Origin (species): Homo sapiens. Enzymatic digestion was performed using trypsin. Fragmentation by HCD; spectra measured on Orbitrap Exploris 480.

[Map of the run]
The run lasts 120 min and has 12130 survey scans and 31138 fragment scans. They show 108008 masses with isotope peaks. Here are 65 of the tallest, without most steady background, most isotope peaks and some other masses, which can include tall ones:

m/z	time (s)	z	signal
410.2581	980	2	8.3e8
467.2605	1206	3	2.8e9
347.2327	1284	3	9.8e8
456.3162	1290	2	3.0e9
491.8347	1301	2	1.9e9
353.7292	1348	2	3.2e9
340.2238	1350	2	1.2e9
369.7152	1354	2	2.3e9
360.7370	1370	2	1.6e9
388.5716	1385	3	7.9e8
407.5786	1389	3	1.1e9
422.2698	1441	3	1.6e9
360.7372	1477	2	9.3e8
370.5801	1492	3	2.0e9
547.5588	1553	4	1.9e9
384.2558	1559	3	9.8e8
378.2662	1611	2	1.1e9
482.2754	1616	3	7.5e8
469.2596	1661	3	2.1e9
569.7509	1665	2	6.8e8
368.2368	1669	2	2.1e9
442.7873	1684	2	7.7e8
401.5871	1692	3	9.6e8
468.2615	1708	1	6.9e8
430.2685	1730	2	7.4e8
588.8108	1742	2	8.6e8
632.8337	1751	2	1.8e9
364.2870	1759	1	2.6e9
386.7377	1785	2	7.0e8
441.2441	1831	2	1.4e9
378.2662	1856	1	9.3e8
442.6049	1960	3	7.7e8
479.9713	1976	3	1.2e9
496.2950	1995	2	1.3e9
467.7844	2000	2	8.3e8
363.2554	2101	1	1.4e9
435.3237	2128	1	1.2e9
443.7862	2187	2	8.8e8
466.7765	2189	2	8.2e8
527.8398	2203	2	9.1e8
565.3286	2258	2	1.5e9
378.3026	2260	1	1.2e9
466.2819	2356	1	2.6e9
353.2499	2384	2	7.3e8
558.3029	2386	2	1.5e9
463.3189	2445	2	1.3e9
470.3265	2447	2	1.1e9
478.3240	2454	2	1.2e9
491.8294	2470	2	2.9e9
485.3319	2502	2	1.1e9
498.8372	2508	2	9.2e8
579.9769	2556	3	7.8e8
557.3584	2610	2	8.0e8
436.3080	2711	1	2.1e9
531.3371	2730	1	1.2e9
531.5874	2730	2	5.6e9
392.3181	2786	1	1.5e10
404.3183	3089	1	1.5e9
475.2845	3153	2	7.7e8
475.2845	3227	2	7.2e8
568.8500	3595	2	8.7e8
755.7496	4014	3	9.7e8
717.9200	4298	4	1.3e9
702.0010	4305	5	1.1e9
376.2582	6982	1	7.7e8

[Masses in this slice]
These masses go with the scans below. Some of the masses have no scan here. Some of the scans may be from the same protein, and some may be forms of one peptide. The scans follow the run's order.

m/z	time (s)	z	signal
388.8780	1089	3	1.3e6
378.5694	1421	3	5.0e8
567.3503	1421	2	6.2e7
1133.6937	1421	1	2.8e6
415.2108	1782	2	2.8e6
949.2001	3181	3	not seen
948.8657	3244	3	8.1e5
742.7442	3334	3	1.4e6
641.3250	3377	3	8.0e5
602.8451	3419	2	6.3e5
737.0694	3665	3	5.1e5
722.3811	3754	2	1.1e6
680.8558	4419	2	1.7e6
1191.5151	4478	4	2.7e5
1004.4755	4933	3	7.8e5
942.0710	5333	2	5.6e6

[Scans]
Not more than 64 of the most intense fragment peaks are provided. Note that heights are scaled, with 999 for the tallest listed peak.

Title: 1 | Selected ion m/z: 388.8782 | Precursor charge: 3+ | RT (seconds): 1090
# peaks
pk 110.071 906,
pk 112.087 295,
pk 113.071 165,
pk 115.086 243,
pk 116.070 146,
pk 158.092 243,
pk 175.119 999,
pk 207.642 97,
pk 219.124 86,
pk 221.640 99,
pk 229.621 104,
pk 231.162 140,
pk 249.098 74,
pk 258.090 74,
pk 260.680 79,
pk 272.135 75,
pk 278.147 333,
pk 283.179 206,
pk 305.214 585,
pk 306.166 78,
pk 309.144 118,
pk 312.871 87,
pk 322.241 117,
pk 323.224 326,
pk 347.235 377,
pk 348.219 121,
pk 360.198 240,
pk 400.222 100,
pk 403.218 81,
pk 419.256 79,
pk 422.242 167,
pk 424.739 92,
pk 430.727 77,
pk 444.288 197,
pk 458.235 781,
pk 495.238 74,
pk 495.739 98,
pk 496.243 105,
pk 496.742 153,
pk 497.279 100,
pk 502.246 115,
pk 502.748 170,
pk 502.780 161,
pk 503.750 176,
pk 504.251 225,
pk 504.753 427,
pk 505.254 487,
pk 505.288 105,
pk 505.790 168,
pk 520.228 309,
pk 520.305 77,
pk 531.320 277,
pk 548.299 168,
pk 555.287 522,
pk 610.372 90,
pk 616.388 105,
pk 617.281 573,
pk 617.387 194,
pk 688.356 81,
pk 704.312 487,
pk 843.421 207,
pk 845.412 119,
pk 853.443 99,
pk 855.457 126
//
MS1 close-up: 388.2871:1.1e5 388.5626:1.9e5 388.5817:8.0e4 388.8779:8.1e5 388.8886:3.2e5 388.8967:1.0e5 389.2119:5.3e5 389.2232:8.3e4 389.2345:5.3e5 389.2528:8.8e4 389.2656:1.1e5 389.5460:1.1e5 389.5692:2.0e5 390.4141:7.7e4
Leading candidate: (tmtpro)-RSPC(cam)ANR
Reliability: 99%
Fragment matches:
ion	m/z
y1	175.119
y3	360.198
y4	520.228
y5	617.281
y5++	309.144
y6	704.312
b1++	231.162
b4++	403.218
y1-NH3	158.092
y2-NH3	272.135
b2-NH3	531.320
R-NH3 immonium	112.087
intact tag	305.214

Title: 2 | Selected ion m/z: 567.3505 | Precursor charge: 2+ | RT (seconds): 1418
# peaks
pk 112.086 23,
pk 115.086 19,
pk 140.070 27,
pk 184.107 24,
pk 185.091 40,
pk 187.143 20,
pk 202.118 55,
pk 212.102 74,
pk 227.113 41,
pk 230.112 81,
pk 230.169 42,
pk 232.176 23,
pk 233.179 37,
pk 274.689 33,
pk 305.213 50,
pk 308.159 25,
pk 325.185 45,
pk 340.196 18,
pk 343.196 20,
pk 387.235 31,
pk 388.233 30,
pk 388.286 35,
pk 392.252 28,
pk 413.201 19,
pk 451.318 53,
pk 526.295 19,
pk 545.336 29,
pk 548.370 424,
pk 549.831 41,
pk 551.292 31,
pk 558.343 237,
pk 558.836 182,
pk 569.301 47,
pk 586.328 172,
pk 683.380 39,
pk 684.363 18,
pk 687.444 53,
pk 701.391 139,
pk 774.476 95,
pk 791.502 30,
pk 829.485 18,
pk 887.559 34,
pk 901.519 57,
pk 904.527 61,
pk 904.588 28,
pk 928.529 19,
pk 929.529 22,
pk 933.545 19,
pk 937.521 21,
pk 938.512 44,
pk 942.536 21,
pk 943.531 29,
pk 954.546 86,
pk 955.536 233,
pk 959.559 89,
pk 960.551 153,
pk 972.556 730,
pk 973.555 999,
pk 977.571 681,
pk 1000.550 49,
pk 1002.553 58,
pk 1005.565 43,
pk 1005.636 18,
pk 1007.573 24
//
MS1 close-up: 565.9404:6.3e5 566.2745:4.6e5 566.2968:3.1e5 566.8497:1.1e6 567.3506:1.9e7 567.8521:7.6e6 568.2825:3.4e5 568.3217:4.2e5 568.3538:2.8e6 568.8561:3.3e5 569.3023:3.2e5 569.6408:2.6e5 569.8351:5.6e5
Leading candidate: QTISRPK(tmtpro)
Reliability: 98%
Fragment matches:
ion	m/z
y1	451.318
y2	548.370
y4	791.502
y5	904.588
y6	1005.636
b2	230.112
b3	343.196
b5	586.328
b6	683.380
y3-NH3	687.444
y4-NH3	774.476
y5-NH3	887.559
b2-H2O	212.102
b3-H2O	325.185
b4-NH3	413.201
b5-NH3	569.301
a2	202.118
prec-H2O++	558.343
prec-NH3++	558.836
R-NH3 immonium	112.086
intact tag	305.213

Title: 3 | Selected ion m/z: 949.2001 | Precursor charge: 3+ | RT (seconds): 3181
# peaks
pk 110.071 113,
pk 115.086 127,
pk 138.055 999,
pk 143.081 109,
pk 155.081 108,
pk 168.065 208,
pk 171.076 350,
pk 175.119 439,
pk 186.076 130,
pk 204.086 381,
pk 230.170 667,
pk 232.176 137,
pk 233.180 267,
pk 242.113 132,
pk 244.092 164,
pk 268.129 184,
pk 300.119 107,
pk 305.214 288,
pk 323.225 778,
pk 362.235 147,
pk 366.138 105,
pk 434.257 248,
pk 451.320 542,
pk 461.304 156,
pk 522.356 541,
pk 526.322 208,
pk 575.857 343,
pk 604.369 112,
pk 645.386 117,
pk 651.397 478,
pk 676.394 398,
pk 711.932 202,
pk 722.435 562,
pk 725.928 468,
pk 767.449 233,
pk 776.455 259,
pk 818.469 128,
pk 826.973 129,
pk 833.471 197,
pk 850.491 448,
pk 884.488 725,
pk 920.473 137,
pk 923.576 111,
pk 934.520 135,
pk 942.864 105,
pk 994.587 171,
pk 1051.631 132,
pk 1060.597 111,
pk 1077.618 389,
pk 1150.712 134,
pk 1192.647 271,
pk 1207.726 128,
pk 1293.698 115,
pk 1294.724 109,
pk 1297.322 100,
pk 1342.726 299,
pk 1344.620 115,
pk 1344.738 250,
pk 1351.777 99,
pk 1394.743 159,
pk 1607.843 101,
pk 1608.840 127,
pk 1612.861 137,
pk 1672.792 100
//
Leading candidate: (tmtpro)-EGK(tmtpro)QVGSGVTTDQVQAEAK(tmtpro) as its M+1 isotope
Reliability: 99%
Fragment matches:
ion	m/z
y1	451.320
y2	522.356
y3	651.397
y4	722.435
y5	850.491
y7	1077.618
y8	1192.647
y9	1293.698
y10	1394.743
b1	434.257
b3	923.576
b4	1051.631
b4++	526.322
b5	1150.712
b5++	575.857
b6	1207.726
b6++	604.369
b8	1351.777
b8++	676.394
b9++	725.928
b10++	776.455
b11++	826.973
b12++	884.488
y5-NH3	833.471
y7-NH3	1060.597
b10-H2O++	767.449
b11-NH3++	818.469
prec-H2O+++	942.864
DQ internal	244.092
intact tag	305.214

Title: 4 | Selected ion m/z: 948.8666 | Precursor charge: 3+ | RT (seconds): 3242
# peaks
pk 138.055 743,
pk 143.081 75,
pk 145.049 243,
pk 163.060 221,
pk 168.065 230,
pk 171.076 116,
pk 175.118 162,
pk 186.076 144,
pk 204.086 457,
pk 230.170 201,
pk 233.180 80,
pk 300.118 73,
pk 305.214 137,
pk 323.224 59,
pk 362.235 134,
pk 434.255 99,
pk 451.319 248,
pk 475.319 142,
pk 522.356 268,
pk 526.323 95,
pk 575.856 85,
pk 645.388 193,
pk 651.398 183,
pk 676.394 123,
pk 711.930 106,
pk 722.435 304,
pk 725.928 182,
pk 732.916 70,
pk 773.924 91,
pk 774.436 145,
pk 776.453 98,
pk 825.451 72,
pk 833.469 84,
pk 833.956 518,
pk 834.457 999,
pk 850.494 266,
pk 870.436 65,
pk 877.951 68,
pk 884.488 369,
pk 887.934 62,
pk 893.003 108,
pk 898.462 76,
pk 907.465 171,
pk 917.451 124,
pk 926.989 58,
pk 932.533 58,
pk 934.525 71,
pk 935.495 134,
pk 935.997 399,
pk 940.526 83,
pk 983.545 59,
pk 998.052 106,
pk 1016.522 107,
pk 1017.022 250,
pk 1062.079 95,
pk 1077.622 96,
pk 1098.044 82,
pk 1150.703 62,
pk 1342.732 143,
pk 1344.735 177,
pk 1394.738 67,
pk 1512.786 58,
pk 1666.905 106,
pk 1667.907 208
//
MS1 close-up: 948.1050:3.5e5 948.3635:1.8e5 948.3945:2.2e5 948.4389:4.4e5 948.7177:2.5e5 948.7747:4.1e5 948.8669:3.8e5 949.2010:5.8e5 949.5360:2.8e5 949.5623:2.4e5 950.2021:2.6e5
Leading candidate: (tmtpro)-EGK(tmtpro)QVGSGVTTDQVQAEAK(tmtpro)
Reliability: 99%
Fragment matches:
ion	m/z
y1	451.319
y2	522.356
y3	651.398
y4	722.435
y5	850.494
y7	1077.622
y10	1394.738
b1	434.255
b4++	526.323
b5	1150.703
b5++	575.856
b8++	676.394
b9++	725.928
b10++	776.453
b12++	884.488
b14++	998.052
b15++	1062.079
y5-NH3	833.469
y6-NH3	932.533
intact tag	305.214

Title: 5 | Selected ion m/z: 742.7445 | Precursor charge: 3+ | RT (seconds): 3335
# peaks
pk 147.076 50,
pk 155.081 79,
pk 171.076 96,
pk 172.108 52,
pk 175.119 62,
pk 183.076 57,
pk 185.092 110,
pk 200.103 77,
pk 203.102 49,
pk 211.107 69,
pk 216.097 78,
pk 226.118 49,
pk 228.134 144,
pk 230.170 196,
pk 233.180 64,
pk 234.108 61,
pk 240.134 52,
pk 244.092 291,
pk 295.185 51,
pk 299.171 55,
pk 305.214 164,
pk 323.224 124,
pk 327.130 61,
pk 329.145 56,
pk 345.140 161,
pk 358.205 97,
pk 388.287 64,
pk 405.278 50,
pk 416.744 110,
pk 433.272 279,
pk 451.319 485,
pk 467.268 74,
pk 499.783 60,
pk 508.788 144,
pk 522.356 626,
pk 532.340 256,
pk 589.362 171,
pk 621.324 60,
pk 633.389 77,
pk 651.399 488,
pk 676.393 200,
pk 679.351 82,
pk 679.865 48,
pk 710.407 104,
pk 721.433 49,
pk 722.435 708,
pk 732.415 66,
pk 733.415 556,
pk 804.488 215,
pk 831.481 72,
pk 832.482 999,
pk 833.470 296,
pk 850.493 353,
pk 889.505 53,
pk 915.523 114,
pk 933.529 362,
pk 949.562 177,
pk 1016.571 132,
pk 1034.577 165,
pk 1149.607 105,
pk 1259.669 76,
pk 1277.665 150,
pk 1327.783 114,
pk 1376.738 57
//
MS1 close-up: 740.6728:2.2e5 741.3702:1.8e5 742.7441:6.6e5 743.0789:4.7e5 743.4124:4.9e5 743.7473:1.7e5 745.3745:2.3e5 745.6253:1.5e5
Compared with scan 4, the neutral mass is about 618.37 Da lighter. Recurring here: that scan's y1, y2, y3, y4 and y5. Shifted by that mass: scan 4's b5 to 532.340 (b2 here).
Leading candidate: (tmtpro)-QVGSGVTTDQVQAEAK(tmtpro)
Reliability: 99%
Fragment matches:
ion	m/z
y1	451.319
y2	522.356
y3	651.399
y4	722.435
y5	850.493
y6	949.562
b1	433.272
b2	532.340
b3	589.362
b4	676.393
b5	733.415
b6	832.482
b7	933.529
b8	1034.577
b9	1149.607
b10	1277.665
b11	1376.738
y3-H2O	633.389
y5-NH3	833.470
y5-H2O++	416.744
b7-H2O	915.523
b8-H2O	1016.571
a1	405.278
a6	804.488
QA-CO internal	172.108
TT-H2O internal	185.092
QA internal	200.103
TT internal	203.102
DQ-CO internal	216.097
QV internal	228.134
DQ internal	244.092
VQA internal	299.171
TDQ-H2O internal	327.130
QAE internal	329.145
TDQ internal	345.140
intact tag	305.214

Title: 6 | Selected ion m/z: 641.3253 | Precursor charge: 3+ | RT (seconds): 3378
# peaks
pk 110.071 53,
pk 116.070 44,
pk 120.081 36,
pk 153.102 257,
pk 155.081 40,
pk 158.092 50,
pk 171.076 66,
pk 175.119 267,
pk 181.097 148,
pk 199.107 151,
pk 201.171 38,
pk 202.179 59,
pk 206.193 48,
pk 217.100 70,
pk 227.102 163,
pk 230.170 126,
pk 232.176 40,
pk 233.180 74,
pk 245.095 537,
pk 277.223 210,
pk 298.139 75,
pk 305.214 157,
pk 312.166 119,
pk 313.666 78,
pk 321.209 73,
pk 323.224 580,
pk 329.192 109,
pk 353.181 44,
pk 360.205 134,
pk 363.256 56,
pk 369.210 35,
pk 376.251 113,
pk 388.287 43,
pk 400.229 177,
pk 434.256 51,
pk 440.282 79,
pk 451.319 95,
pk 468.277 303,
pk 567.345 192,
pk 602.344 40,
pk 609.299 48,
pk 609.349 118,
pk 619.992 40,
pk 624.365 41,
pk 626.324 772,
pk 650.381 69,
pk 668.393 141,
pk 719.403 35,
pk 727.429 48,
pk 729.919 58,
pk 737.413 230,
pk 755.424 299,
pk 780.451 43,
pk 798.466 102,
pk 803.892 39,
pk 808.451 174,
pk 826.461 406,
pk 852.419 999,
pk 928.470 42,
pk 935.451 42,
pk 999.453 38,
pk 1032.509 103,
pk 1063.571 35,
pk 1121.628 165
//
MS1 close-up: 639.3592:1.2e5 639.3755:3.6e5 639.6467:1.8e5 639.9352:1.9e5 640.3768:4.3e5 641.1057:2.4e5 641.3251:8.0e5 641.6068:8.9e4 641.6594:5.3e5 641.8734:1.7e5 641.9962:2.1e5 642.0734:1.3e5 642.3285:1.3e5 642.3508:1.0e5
Leading candidate: (tmtpro)-YVTSAPM(ox)PEPQ(deam)APGR
Reliability: 95%
Fragment matches:
ion	m/z
y1	175.119
y3	329.192
y4	400.229
y6	626.324
y6++	313.666
y8	852.419
y9	999.453
b1	468.277
b2	567.345
b3	668.393
b4	755.424
b5	826.461
y1-NH3	158.092
y3-NH3	312.166
y6-NH3	609.299
y9-CH4SO	935.451
y10-CH4SO	1032.509
b3-H2O	650.381
b4-H2O	737.413
b5-H2O	808.451
a1	440.282
a4	727.429
a5	798.466
prec-CH4SO+++	619.992
PG internal	155.081
PE-CO internal	199.107
PM(ox)-CO internal	217.100
PE internal	227.102
PM(ox) internal	245.095
PQ(deam)A internal	298.139
intact tag	305.214

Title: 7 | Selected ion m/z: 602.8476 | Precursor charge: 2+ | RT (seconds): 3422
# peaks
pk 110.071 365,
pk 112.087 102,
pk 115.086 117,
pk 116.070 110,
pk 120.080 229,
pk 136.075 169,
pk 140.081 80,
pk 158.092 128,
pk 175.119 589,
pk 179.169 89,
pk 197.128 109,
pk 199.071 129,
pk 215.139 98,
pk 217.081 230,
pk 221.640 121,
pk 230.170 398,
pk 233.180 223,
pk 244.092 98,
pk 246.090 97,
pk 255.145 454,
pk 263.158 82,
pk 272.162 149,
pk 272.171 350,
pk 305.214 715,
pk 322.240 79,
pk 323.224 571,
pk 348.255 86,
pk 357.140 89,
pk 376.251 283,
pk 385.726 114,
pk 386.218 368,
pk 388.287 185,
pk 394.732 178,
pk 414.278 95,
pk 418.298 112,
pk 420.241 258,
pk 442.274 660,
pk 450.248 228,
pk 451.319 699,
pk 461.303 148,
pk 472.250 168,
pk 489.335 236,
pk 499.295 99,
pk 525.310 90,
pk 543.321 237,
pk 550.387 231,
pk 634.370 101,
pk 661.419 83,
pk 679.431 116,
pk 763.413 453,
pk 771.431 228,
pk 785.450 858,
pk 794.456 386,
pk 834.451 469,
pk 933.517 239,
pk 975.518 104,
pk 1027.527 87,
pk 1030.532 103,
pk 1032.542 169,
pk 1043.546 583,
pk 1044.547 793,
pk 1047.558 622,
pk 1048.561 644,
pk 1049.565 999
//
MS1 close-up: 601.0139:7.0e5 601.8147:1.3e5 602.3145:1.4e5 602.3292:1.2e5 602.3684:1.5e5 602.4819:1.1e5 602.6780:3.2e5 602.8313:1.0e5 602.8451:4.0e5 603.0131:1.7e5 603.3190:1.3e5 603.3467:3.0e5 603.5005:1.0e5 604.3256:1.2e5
Leading candidate: (tmtpro)-DLTEAVPR
Reliability: 99%
Fragment matches:
ion	m/z
y1	175.119
y2	272.171
y4	442.274
y4++	221.640
y7	785.450
b1	420.241
b3	634.370
b4	763.413
b5	834.451
b6	933.517
y1-NH3	158.092
y2-NH3	255.145
R-NH3 immonium	112.087
intact tag	305.214

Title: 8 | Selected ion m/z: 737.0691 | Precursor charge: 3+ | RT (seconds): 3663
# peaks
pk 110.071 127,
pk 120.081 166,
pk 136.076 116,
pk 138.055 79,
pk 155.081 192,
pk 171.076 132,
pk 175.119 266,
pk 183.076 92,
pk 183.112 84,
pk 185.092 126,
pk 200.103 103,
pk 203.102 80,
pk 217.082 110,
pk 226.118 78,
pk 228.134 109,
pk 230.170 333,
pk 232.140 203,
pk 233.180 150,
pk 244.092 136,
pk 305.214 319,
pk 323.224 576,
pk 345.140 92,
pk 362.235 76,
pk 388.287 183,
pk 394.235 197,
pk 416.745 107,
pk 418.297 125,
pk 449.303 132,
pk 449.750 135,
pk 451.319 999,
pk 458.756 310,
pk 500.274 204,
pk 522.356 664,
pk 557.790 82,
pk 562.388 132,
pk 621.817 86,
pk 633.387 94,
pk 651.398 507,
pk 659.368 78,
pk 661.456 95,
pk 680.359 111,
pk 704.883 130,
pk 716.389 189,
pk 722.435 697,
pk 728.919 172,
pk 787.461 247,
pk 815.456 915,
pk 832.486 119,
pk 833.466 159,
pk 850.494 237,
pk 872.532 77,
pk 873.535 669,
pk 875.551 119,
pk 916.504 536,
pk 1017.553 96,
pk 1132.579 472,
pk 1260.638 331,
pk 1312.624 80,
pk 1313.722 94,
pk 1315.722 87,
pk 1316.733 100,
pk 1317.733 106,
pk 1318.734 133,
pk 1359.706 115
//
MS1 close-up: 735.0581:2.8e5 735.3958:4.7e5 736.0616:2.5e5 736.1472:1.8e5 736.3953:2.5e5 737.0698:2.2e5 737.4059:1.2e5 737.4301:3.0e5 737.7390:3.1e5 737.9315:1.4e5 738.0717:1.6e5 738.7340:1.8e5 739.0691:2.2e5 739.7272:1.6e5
Relative to scan 5, the neutral mass is about 17.03 Da lighter. Recurring here: scan 5's y1, y2, y3, y4 and y5. Moved by the same mass: scan 5's b4 to 659.368, b5 to 716.389, b6 to 815.456, b7 to 916.504, b8 to 1017.553.
Leading candidate: (tmtpro)-Q(-nh3)VGSGVTTDQVQAEAK(tmtpro)
Reliability: 70%
Lower-ranked matches: anything else - 30%
Fragment matches:
ion	m/z
y1	451.319
y2	522.356
y3	651.398
y4	722.435
y5	850.494
b4	659.368
b5	716.389
b6	815.456
b7	916.504
b8	1017.553
b9	1132.579
b10	1260.638
b11	1359.706
y3-H2O	633.387
y5-H2O	832.486
y5-NH3	833.466
y5-H2O++	416.745
a6	787.461
TT-H2O internal	185.092
QA internal	200.103
TT internal	203.102
TD internal	217.082
QV internal	228.134
DQ internal	244.092
TDQ internal	345.140
intact tag	305.214

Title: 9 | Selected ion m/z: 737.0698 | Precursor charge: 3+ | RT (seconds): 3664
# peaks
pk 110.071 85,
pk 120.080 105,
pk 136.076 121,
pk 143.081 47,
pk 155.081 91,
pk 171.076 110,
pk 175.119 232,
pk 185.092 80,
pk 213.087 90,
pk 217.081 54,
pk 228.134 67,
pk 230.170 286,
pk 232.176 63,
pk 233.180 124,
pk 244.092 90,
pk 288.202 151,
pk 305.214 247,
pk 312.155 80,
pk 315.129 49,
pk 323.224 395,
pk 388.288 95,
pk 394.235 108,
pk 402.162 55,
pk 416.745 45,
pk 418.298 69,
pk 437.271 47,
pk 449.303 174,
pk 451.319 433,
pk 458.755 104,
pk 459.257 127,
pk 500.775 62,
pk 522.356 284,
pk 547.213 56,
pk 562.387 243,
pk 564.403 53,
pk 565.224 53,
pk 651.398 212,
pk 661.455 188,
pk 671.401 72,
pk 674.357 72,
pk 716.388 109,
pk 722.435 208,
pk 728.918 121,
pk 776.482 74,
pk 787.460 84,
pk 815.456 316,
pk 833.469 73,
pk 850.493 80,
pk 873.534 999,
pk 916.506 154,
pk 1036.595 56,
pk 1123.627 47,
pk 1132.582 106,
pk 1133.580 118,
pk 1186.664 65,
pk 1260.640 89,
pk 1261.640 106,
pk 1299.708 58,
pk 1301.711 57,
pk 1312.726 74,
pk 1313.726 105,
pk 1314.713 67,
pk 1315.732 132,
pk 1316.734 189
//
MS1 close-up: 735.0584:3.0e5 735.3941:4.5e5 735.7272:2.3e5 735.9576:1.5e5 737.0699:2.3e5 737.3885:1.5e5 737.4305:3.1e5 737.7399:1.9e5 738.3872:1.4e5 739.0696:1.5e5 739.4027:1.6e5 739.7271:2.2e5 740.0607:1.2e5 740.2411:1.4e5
Against scan 5, the neutral mass is about 17.02 Da lighter. Recurring here: scan 5's y1, y2, y3, y4 and y5. Shifted by that mass: scan 5's b5 to 716.388, b6 to 815.456, b7 to 916.506, b9 to 1132.582, b10 to 1260.640.
Leading candidate: (tmtpro)-Q(-nh3)VGSGVTTDQVQAEAK(tmtpro)
Reliability: 65%
Lower-ranked matches: anything else - 35%
Fragment matches:
ion	m/z
y1	451.319
y2	522.356
y3	651.398
y4	722.435
y5	850.493
b5	716.388
b6	815.456
b7	916.506
b9	1132.582
b10	1260.640
y5-NH3	833.469
y5-H2O++	416.745
a6	787.460
intact tag	305.214
b9 13C	1133.580
b10 13C	1261.640

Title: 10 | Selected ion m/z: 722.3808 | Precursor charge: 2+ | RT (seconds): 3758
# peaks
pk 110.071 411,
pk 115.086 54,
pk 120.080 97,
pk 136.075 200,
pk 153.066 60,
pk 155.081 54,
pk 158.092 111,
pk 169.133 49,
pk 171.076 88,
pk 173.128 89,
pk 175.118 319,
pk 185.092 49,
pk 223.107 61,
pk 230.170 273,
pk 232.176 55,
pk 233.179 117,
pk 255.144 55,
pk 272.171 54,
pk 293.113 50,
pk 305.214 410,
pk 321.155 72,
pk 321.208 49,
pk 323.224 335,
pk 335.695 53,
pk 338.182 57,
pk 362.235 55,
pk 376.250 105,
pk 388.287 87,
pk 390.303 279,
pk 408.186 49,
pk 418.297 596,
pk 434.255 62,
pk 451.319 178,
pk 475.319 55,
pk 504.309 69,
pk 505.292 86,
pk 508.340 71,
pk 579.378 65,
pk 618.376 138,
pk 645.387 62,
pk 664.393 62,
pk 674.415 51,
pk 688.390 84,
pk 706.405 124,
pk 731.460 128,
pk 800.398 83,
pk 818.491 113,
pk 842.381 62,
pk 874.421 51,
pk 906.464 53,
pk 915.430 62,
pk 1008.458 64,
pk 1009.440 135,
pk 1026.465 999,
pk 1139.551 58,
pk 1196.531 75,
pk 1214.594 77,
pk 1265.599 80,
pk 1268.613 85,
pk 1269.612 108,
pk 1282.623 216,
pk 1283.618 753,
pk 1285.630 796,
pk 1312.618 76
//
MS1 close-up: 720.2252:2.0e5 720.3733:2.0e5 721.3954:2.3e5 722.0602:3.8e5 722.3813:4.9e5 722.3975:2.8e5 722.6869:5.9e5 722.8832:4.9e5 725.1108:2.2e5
Leading candidate: (tmtpro)-LPSGC(cam)SLSYR
Reliability: 99%
Fragment matches:
ion	m/z
y1	175.118
y2	338.182
y7	842.381
y9	1026.465
b1	418.297
b6	906.464
y1-NH3	158.092
y2-NH3	321.155
y3-NH3	408.186
y9-H2O	1008.458
y9-NH3	1009.440
a1	390.303
Y immonium	136.075
intact tag	305.214

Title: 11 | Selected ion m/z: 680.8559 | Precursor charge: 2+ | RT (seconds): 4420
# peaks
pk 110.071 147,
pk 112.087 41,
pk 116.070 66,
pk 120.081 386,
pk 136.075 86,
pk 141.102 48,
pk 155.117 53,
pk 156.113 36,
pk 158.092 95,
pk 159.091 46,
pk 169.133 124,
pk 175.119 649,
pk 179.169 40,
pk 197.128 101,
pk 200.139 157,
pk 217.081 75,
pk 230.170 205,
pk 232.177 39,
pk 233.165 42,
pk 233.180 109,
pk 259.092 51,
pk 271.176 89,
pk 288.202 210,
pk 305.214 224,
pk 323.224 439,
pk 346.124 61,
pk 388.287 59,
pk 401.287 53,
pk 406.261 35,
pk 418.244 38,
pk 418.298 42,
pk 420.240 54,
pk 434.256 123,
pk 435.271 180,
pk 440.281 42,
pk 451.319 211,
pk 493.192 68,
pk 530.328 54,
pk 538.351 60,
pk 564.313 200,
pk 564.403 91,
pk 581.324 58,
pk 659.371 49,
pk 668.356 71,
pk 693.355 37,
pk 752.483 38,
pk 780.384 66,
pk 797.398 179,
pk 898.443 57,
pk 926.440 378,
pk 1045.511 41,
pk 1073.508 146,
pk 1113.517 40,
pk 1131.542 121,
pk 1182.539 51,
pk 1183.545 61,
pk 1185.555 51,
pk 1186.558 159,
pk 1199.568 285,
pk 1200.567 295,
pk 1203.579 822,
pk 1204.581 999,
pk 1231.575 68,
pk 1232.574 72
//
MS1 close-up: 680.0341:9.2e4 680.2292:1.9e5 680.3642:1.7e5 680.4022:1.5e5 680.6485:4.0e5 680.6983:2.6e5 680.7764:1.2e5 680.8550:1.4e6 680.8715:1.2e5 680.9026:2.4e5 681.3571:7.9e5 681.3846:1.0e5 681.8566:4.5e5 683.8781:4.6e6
Leading candidate: (tmtpro)-EFSEQ(deam)FIR
Reliability: 99%
Fragment matches:
ion	m/z
y1	175.119
y2	288.202
y3	435.271
y4	564.313
y5	693.355
y6	780.384
b1	434.256
b2	581.324
b3	668.356
b4	797.398
b5	926.440
b6	1073.508
y1-NH3	158.092
y2-NH3	271.176
y3-NH3	418.244
a1	406.261
a5	898.443
a6	1045.511
SEQ(deam) internal	346.124
FSEQ(deam) internal	493.192
R-NH3 immonium	112.087
F immonium	120.081
intact tag	305.214

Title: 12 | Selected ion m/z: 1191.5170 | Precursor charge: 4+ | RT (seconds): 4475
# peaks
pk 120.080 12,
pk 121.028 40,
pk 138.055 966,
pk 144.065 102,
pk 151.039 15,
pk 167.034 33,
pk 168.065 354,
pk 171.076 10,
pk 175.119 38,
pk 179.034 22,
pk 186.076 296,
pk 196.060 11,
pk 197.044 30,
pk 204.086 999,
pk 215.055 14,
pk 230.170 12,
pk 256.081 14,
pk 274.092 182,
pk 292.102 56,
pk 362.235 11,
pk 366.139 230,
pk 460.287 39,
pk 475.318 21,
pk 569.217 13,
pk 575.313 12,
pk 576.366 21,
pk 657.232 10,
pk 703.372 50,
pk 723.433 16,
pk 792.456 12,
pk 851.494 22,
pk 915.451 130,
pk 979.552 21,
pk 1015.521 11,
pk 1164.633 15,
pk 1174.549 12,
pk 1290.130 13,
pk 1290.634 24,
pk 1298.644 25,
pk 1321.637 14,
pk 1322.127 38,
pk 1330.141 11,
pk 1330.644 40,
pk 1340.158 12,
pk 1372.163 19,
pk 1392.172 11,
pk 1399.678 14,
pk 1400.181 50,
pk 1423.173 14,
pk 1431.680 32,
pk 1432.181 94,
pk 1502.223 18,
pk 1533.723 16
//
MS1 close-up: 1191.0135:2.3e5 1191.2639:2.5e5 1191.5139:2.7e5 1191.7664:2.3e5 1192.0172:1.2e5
Leading candidate: (tmtpro)-GLTFQQNASSM(ox)C(cam)VPDQDTAIR carrying about 2102 Da of N-glycan of unsettled composition, taking the precursor as the M+2 isotope peak
Reliability: 90%
Fragment matches:
ion	m/z
y1	175.119
y4	460.287
y5	575.313
y6	703.372
y8	915.451
y10	1174.549
b1	362.235
b2	475.318
b3	576.366
b4	723.433
b5	851.494
b6	979.552
b8	1164.633
HexNAc fragment	138.055
HexNAc fragment	144.065
HexNAc-2H2O	168.065
HexNAc-H2O	186.076
HexNAc	204.086
HexHexNAc	366.139
Y0++	1330.141
Y1++	1431.680
F immonium	120.080
Y1++ 13C	1432.181

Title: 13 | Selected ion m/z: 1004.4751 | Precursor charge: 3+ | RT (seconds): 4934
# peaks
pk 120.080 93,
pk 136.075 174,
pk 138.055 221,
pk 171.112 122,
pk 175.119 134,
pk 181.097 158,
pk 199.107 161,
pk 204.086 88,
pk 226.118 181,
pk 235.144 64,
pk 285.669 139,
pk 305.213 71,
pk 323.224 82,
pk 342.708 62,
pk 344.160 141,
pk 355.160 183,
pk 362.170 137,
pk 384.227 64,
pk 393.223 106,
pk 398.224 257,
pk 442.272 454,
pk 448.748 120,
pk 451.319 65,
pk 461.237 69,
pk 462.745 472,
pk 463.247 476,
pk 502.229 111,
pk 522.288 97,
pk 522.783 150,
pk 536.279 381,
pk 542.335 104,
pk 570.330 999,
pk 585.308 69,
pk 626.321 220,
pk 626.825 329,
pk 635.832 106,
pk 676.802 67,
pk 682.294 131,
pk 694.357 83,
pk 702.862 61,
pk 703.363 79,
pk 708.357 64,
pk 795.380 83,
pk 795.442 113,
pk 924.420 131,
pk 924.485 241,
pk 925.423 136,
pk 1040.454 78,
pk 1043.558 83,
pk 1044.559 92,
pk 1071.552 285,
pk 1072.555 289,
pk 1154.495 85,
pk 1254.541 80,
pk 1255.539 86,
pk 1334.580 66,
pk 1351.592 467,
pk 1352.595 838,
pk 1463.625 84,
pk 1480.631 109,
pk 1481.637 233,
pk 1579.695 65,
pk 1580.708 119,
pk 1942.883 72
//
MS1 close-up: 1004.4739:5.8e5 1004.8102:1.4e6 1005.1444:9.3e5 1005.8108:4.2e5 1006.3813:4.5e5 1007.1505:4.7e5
Leading candidate: (tmtpro)-HQPQEFPTYVEPTNDEIC(cam)EAFR
Reliability: 99%
Fragment matches:
ion	m/z
y1	175.119
y3	393.223
y5	682.294
y6	795.380
y7	924.420
y10	1254.541
y11	1351.592
y12	1480.631
y13	1579.695
b1	442.272
b2	570.330
b2++	285.669
b4	795.442
b4++	398.224
b5	924.485
b5++	462.745
b6	1071.552
b6++	536.279
b8-H2O++	626.321
a2	542.335
a6	1043.558
PT-CO internal	171.112
PT-H2O internal	181.097
PT internal	199.107
QP internal	226.118
PTY-H2O internal	344.160
PQE internal	355.160
PTY internal	362.170
PTYV internal	461.237
PQEF internal	502.229
F immonium	120.080
Y immonium	136.075
intact tag	305.213
b5++ 13C	463.247
b8-H2O++ 13C	626.825
y7 13C	925.423
a6 13C	1044.559
b6 13C	1072.555
y10 13C	1255.539
y13 13C	1580.708

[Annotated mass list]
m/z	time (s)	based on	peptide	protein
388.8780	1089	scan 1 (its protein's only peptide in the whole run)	(tmtpro)-RSPC(cam)ANR	MEGF6 (rests on one peptide)
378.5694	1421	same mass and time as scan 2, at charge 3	QTISRPK(tmtpro)	IGHM (or a close relative)
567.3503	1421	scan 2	QTISRPK(tmtpro)	IGHM (or a close relative)
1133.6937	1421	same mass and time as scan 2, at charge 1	QTISRPK(tmtpro)	IGHM (or a close relative)
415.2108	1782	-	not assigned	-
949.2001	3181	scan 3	(tmtpro)-EGK(tmtpro)QVGSGVTTDQVQAEAK(tmtpro) as its M+1 isotope	IGHM (or a close relative)
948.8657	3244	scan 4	(tmtpro)-EGK(tmtpro)QVGSGVTTDQVQAEAK(tmtpro)	IGHM (or a close relative)
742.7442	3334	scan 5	(tmtpro)-QVGSGVTTDQVQAEAK(tmtpro)	IGHM (or a close relative)
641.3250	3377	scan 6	(tmtpro)-YVTSAPM(ox)PEPQ(deam)APGR	IGHM (or a close relative)
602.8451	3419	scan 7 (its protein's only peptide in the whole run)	(tmtpro)-DLTEAVPR	MTM1 (rests on one peptide)
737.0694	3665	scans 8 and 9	(tmtpro)-Q(-nh3)VGSGVTTDQVQAEAK(tmtpro) (uncertain)	IGHM (or a close relative), if the peptide is right
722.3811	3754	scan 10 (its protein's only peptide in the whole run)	(tmtpro)-LPSGC(cam)SLSYR	ECM2 (rests on one peptide)
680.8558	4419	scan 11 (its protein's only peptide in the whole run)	(tmtpro)-EFSEQ(deam)FIR	COL21A1 (rests on one peptide)
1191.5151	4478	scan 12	(tmtpro)-GLTFQQNASSM(ox)C(cam)VPDQDTAIR, glycosylated (about 2102 Da of glycan, composition uncertain), taking the precursor as the M+2 isotope peak	IGHM (or a close relative)
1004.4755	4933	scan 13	(tmtpro)-HQPQEFPTYVEPTNDEIC(cam)EAFR	GC
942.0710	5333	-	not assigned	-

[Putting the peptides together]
- Scans 2, 3, 4, 5, 6 and 12: 5 peptides of Immunoglobulin heavy constant mu (IGHM, P01871). These scans cover residues 151-169, 203-223, 316-322 and 377-391 of its 474 residues. Each could also come from a close relative. Scans 8 and 9 may belong here too.